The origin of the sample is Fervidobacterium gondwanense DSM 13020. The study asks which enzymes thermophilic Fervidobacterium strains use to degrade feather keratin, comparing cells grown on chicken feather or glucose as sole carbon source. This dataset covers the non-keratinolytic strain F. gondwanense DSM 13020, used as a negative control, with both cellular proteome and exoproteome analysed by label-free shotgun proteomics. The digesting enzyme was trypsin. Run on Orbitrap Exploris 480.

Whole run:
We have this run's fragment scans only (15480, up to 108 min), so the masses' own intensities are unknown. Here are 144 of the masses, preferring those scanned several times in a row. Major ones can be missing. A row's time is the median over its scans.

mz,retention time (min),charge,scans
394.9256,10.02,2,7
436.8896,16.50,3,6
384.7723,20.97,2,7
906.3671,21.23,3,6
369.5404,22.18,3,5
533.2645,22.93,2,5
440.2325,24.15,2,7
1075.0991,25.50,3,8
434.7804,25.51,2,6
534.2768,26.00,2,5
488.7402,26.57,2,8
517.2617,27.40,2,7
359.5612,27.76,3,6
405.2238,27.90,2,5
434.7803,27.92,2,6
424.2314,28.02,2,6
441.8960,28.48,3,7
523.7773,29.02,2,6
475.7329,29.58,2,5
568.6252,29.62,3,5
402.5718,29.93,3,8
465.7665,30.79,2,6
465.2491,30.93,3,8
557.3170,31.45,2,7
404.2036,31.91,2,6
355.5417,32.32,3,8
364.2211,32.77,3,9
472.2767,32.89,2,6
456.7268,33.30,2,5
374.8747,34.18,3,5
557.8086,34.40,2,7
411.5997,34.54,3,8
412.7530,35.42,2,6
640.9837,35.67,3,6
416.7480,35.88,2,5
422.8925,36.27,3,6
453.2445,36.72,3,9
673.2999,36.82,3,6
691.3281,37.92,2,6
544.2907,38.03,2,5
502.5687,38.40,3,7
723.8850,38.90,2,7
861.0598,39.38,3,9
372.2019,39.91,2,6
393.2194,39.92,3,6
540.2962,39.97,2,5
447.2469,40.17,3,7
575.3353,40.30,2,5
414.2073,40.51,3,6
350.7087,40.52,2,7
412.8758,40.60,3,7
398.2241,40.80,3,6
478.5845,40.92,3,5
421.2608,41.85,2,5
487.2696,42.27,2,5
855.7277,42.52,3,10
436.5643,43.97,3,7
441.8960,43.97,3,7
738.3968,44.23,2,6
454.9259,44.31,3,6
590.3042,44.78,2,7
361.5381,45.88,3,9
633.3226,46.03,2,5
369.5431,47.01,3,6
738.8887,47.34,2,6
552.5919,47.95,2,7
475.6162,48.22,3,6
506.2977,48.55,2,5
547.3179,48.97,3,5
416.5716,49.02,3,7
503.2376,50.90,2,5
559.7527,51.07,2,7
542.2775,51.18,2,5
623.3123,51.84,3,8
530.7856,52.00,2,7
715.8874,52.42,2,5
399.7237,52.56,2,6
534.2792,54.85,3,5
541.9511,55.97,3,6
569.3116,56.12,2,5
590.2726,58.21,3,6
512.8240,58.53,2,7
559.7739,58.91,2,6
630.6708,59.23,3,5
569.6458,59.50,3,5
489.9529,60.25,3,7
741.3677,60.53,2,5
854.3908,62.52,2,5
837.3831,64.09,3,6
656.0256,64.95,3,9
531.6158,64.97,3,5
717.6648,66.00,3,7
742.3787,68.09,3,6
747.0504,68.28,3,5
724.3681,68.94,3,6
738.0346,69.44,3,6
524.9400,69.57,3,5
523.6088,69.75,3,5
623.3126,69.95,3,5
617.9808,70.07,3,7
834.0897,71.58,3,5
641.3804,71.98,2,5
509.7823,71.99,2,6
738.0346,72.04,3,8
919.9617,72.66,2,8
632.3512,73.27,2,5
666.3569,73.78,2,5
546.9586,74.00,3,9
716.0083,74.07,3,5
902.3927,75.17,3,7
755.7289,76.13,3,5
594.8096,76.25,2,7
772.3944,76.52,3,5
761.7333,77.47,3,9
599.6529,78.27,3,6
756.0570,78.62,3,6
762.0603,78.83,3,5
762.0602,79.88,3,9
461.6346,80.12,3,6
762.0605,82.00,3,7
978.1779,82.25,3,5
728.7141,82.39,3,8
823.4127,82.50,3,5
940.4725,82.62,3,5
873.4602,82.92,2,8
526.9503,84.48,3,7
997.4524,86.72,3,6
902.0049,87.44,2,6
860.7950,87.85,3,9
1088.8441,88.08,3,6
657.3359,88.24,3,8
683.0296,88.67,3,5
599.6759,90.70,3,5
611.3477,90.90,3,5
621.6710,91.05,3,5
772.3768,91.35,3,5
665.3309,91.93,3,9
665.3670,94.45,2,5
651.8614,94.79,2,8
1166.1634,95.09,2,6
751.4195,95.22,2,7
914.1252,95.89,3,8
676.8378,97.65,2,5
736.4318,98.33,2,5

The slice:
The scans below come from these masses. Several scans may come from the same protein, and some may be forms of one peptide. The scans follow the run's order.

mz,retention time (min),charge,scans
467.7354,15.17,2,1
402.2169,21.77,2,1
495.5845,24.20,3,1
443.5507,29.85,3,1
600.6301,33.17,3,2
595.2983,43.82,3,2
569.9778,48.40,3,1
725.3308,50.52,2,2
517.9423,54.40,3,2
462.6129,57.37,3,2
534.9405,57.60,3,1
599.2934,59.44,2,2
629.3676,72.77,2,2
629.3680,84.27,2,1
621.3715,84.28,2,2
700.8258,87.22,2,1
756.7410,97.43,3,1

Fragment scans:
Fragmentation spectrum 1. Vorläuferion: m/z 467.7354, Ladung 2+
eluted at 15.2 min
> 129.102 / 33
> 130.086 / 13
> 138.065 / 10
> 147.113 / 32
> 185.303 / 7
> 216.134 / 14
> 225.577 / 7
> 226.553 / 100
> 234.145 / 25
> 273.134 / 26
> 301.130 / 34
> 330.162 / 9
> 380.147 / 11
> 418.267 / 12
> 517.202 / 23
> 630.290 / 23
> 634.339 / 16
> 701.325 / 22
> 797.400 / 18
Possible peptides:
  HYTDLASK [99%]
Fragment matches: 301.130 is b2 | 129.102 is y1-H2O | 147.113 is y1 | 273.134 is a2 | 234.145 is y2 | 630.290 is b5 | 517.202 is b4 | 701.325 is b6 | 797.400 is y7 | 634.339 is y6 | 216.134 is y2-H2O | 130.086 is y1-NH3 | 418.267 is y4 | 380.147 is int. YTD

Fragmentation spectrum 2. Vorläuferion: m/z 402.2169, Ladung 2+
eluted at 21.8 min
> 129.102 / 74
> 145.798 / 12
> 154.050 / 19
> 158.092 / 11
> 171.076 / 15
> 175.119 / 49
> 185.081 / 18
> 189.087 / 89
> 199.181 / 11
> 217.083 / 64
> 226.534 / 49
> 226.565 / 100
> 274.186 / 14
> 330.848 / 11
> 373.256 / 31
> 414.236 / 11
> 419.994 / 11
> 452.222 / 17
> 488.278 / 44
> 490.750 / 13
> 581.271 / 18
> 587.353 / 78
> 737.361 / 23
Possible peptides:
  SEVDVVR [99%]
Fragment matches: 189.087 is a2 | 587.353 is y5 | 217.083 is b2 | 175.119 is y1 | 488.278 is y4 | 373.256 is y3 | 274.186 is y2 | 158.092 is y1-NH3

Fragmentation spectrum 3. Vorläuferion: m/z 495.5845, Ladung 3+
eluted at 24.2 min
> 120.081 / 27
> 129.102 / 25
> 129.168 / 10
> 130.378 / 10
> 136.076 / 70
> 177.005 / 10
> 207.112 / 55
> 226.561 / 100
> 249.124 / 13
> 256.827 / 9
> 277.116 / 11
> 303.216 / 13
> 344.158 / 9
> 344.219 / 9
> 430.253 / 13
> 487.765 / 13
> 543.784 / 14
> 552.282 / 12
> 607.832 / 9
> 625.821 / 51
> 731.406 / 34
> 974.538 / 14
Possible peptides:
  AYFEDKGELEKR [99%]
Fragment matches: 136.076 is immonium Y | 207.112 is a2 | 625.821 is y10++ | 731.406 is y6 | 120.081 is immonium F | 543.784 is y9-NH3++ | 974.538 is y8 | 430.253 is y7++ | 249.124 is int. FE-CO | 303.216 is y2 | 487.765 is y8++ | 552.282 is y9++ | 277.116 is int. FE

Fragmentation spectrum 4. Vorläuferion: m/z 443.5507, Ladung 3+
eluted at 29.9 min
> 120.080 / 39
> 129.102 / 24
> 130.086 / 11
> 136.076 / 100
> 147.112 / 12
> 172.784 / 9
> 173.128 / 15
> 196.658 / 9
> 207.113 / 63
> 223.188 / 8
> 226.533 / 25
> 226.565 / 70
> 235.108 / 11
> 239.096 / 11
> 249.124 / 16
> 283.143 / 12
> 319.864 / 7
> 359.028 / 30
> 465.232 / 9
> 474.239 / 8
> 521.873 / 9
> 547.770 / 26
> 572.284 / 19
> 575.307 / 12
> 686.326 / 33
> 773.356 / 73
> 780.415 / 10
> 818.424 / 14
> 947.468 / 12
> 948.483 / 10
Relative to scan 3, the neutral mass is about 156.10 Da lighter. Moved by the same mass, divided by the ion's charge: that scan's y2 to 147.112 (y1 here), y6 to 575.307 (y5 here), y8 to 818.424 (y7 here), y9++ to 474.239 (y8++ here), y10++ to 547.770 (y9++ here).
Possible peptides:
  AYFEDKGELEK [99%]
Fragment matches: 136.076 is immonium Y | 207.113 is a2 | 120.080 is immonium F | 547.770 is y9++ | 129.102 is y1-H2O | 818.424 is y7 | 147.112 is y1 | 575.307 is y5 | 947.468 is y8 | 130.086 is y1-NH3 | 235.108 is b2 | 465.232 is y8-H2O++ | 474.239 is y8++

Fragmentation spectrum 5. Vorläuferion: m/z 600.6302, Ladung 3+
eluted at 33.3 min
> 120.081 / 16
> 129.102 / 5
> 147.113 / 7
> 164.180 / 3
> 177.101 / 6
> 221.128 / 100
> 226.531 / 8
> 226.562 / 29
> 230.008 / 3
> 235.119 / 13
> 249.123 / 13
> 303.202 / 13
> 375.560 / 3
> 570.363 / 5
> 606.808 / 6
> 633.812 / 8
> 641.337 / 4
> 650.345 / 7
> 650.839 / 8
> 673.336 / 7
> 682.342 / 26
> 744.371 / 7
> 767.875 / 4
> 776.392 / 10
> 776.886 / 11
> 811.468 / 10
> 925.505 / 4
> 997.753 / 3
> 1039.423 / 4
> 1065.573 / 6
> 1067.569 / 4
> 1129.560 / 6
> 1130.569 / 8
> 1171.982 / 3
Possible peptides:
  TFSTPHGM(ox)GGPGSGPIGVK [99%]
Fragment matches: 221.128 is a2 | 682.342 is y15++ | 120.081 is immonium F | 249.123 is b2 | 235.119 is int. PH | 303.202 is y3 | 776.886 is y17++ iso1 | 811.468 is y9 | 776.392 is y17++ | 633.812 is y14++ | 1130.569 is y13 iso1 | 147.113 is y1 | 650.345 is y15-CH4SO++ | 673.336 is y15-H2O++ | 1129.560 is y13 | 1065.573 is y13-CH4SO | 570.363 is y6 | 129.102 is y1-H2O | 925.505 is y11 | 767.875 is y17-NH3++

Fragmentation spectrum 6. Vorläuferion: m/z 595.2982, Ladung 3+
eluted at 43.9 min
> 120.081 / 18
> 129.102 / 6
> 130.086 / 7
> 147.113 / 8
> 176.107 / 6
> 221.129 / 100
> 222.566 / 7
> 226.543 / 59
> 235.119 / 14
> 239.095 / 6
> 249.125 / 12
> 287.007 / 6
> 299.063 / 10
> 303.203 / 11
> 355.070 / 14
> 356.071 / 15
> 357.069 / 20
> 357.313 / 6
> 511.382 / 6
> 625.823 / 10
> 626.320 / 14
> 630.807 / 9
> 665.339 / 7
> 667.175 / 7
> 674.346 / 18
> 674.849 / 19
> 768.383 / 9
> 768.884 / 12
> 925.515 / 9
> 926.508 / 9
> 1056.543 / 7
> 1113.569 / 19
Compared with scan 5, the neutral mass is about 16.00 Da lighter. Shared peaks include that scan's b2, y1, y3 and y11. Moved by the same mass, divided by the ion's charge: scan 5's y13 to 1113.569, y14++ to 625.823, y15++ to 674.346, y17++ to 768.383.
Possible peptides:
  TFSTPHGMGGPGSGPIGVK [90%]
Fragment matches: 221.129 is a2 | 674.849 is y15++ iso1 | 1113.569 is y13 | 120.081 is immonium F | 674.346 is y15++ | 235.119 is int. PH | 626.320 is y14++ iso1 | 768.884 is y17++ iso1 | 249.125 is b2 | 303.203 is y3 | 625.823 is y14++ | 768.383 is y17++ | 925.515 is y11 | 147.113 is y1 | 1056.543 is y12 | 665.339 is y15-H2O++ | 130.086 is y1-NH3 | 129.102 is y1-H2O

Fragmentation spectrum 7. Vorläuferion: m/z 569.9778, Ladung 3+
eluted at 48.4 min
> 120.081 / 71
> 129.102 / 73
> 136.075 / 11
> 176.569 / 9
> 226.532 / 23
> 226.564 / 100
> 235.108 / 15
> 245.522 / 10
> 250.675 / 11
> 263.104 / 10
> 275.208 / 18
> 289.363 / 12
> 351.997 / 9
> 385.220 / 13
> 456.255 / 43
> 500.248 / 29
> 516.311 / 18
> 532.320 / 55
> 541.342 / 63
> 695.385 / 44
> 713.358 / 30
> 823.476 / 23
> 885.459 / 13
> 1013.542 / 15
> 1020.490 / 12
Possible peptides:
  RLDDVNATKYPIFR [90%]
Fragment matches: 120.081 is immonium F | 532.320 is y4 | 695.385 is y5 | 713.358 is b6 | 500.248 is b4 | 823.476 is y6 | 1013.542 is b9 | 385.220 is b3 | 885.459 is b8 | 136.075 is immonium Y

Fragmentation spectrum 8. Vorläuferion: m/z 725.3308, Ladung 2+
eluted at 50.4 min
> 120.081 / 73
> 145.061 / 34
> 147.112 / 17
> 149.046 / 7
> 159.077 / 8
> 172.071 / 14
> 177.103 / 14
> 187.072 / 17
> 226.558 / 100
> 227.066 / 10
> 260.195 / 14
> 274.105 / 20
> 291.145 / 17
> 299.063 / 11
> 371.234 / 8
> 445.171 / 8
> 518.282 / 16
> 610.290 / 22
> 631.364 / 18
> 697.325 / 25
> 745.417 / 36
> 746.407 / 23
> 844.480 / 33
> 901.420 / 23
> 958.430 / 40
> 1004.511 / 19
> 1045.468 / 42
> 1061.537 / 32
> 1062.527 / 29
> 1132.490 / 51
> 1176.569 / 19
Possible peptides:
  SGEDGC(cam)VNLEELK [99%]
Fragment matches: 745.417 is y6 | 145.061 is b2 | 844.480 is y7 | 1061.537 is y9 | 274.105 is b3 | 1176.569 is y10 | 1004.511 is y8 | 631.364 is y5 | 147.112 is y1 | 518.282 is y4 | 260.195 is y2 | 371.234 is y3-H2O

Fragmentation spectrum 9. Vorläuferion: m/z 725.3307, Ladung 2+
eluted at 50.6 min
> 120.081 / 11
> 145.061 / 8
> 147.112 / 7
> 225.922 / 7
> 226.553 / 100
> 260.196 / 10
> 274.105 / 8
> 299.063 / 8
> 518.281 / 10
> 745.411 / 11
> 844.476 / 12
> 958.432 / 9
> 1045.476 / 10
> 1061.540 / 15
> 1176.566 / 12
Same precursor as scan 8 and at about the same time. Shared peaks include scan 8's b3, y1, y2, y4, y6, y7, y9 and y10.
Possible peptides:
  SGEDGC(cam)VNLEELK [99%]
Fragment matches: 1061.540 is y9 | 844.476 is y7 | 1176.566 is y10 | 745.411 is y6 | 518.281 is y4 | 260.196 is y2 | 145.061 is b2 | 274.105 is b3 | 147.112 is y1

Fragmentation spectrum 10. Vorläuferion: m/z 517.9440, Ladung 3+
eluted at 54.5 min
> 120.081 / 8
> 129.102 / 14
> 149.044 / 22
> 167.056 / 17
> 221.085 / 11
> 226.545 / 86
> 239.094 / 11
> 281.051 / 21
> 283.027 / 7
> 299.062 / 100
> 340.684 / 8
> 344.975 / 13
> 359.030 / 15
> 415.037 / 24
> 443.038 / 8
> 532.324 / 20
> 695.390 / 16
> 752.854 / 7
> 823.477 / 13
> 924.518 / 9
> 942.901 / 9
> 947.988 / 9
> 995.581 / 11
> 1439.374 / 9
Against scan 7, this peptide measures about 156.10 Da lighter. Recurring here: that scan's y4, y5 and y6.
Possible peptides:
  LDDVNATKYPIFR [90%]
Fragment matches: 532.324 is y4 | 695.390 is y5 | 823.477 is y6 | 995.581 is y8 | 924.518 is y7 | 120.081 is immonium F

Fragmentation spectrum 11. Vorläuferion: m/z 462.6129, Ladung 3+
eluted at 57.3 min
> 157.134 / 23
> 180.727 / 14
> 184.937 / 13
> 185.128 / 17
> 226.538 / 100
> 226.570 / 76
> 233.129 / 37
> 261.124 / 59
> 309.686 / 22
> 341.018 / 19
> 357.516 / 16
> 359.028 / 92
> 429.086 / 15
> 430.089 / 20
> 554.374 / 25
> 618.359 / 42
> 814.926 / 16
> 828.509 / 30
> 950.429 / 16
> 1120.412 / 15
Possible peptides:
  LAPYLPIPVM(ox)KK [90%]
Fragment matches: 618.359 is y5 | 828.509 is y7 | 157.134 is a2 | 309.686 is y5++ | 185.128 is b2

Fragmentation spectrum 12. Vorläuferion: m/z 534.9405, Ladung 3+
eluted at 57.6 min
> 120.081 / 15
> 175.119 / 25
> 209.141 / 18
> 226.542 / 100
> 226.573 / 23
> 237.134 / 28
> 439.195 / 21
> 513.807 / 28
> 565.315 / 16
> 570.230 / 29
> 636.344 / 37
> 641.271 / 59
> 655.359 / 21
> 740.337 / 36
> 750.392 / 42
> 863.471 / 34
Possible peptides:
  HVSDMAVLNANYLR [99%]
Fragment matches: 641.271 is b6 | 750.392 is y6 | 636.344 is y5 | 740.337 is b7 | 863.471 is y7 | 570.230 is b5 | 237.134 is b2 | 175.119 is y1 | 439.195 is b4 | 209.141 is a2 | 565.315 is y4

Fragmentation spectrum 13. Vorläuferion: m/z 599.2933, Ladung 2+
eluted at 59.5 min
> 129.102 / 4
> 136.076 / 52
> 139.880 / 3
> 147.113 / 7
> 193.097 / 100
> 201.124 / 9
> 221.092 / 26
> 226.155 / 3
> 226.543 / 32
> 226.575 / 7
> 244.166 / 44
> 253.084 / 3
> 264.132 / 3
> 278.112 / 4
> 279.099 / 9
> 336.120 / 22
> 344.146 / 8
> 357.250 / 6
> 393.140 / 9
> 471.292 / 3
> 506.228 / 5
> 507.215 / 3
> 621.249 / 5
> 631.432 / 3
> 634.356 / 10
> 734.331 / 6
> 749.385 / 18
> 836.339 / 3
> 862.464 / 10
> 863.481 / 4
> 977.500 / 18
Possible peptides:
  GYDLDYNLPK [99%]
Fragment matches: 193.097 is a2 | 136.076 is immonium Y | 244.166 is y2 | 221.092 is b2 | 336.120 is b3 | 977.500 is y8 | 749.385 is y6 | 634.356 is y5 | 862.464 is y7 | 279.099 is int. YD | 393.140 is int. DYN | 344.146 is int. DLD | 147.113 is y1 | 357.250 is y3 | 506.228 is int. LDYN | 129.102 is y1-H2O | 278.112 is int. YN | 226.155 is y2-H2O | 471.292 is y4

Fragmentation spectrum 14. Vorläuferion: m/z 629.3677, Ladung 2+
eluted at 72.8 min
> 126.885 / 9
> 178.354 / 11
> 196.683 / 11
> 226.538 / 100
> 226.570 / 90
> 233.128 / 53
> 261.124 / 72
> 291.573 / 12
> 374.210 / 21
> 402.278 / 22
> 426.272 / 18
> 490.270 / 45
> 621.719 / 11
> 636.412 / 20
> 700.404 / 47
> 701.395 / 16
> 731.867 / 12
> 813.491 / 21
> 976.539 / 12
Possible peptides:
  LAPYLPIPVM(ox)K [90%]
Fragment matches: 700.404 is y6 | 490.270 is y4 | 374.210 is int. PYL | 813.491 is y7 | 636.412 is y6-CH4SO | 426.272 is y4-CH4SO | 976.539 is y8

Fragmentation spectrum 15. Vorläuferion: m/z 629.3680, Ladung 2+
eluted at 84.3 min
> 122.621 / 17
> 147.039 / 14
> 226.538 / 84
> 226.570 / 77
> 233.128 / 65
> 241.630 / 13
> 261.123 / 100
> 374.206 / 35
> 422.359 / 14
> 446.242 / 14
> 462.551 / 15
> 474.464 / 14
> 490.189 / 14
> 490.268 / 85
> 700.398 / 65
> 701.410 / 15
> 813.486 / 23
Same precursor as scan 14, but 11 min later. The peaks in common include scan 14's y4, y6 and y7.
Possible peptides:
  LAPYLPIPVM(ox)K [90%]
Fragment matches: 490.268 is y4 | 700.398 is y6 | 374.206 is int. PYL | 813.486 is y7

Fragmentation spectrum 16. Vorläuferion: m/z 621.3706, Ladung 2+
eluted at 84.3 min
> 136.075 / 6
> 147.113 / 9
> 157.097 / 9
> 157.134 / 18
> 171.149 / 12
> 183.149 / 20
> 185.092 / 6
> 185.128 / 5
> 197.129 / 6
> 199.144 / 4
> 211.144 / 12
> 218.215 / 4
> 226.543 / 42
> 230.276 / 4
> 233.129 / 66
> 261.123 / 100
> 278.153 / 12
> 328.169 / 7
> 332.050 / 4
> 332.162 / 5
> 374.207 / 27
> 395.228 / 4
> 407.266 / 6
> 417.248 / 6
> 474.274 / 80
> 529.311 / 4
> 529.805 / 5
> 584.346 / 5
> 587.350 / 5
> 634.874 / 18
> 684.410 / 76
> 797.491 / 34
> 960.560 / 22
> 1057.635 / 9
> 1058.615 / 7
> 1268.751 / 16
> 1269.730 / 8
Compared with scan 14, this peptide measures about 15.99 Da lighter. Shifted by that mass: scan 14's y4 to 474.274, y6 to 684.410, y7 to 797.491, y8 to 960.560.
Possible peptides:
  LAPYLPIPVMK [99%]
Fragment matches: 261.123 is y2-NH3 | 474.274 is y4 | 684.410 is y6 | 797.491 is y7 | 374.207 is int. PYL | 960.560 is y8 | 183.149 is int. LP-CO | 157.134 is a2 | 278.153 is y2 | 211.144 is int. LP | 147.113 is y1 | 328.169 is int. PVM | 407.266 is int. PIPV | 136.075 is immonium Y | 197.129 is int. PV | 587.350 is y5 | 332.162 is int. APY | 185.128 is b2 | 584.346 is int. PYLPI | 529.311 is y9++

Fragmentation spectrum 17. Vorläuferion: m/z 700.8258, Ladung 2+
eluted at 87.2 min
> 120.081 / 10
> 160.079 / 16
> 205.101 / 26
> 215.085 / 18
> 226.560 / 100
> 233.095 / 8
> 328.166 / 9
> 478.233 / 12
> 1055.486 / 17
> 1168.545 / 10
Possible peptides:
  MTLDTFVDAMEK [90%]
Fragment matches: 205.101 is a2 | 215.085 is b2-H2O | 1055.486 is y9 | 478.233 is y4 | 1168.545 is y10 | 120.081 is immonium F | 328.166 is b3-H2O | 233.095 is b2

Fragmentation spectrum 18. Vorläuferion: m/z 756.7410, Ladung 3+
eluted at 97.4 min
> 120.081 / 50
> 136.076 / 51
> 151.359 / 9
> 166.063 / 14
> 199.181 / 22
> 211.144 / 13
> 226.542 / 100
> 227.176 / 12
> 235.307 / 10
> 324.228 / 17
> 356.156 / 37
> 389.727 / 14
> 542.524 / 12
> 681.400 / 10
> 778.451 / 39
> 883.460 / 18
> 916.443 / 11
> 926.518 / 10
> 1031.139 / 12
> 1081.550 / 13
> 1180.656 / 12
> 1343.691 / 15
Possible peptides:
  LLDYGLHAPTVYFPLIVHEA [90%]
Fragment matches: 136.076 is immonium Y | 120.081 is immonium F | 778.451 is y7 | 356.156 is y3 | 199.181 is a2 | 883.460 is b8 | 324.228 is int. PLI | 1343.691 is b12 | 389.727 is y7++ | 1081.550 is b10 | 211.144 is int. PL | 1180.656 is b11 | 227.176 is b2 | 681.400 is y6

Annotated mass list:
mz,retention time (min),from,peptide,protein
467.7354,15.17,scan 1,HYTDLASK,gcvPB
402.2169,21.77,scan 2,SEVDVVR,gcvPB
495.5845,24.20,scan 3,AYFEDKGELEKR,gcvPB
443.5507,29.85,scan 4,AYFEDKGELEK,gcvPB
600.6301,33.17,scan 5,TFSTPHGM(ox)GGPGSGPIGVK,gcvPB
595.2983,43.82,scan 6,TFSTPHGMGGPGSGPIGVK,gcvPB
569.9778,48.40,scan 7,RLDDVNATKYPIFR,gcvPB
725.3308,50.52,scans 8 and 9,SGEDGC(cam)VNLEELK,gcvPB
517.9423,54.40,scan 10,LDDVNATKYPIFR,gcvPB
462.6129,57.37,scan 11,LAPYLPIPVM(ox)KK,gcvPB
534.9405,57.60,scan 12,HVSDMAVLNANYLR,gcvPB
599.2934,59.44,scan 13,GYDLDYNLPK,gcvPB
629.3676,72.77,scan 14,LAPYLPIPVM(ox)K,gcvPB
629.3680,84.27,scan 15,LAPYLPIPVM(ox)K,gcvPB
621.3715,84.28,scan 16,LAPYLPIPVMK,gcvPB
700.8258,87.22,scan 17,MTLDTFVDAMEK,gcvPB
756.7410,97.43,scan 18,LLDYGLHAPTVYFPLIVHEA,gcvPB

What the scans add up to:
- Scans 1, 2, 3, 4, 5, 6, 7, 8, 9, 10, 11, 12, 13, 14, 15, 16, 17 and 18: 14 peptides of Probable glycine dehydrogenase (decarboxylating) subunit 2 (gcvPB, A0A1M7SHY2). These scans cover residues 44-58, 143-154, 183-195, 265-283, 286-297, 301-310, 342-355, 396-415, 427-438 and 461-474 of its 477 residues.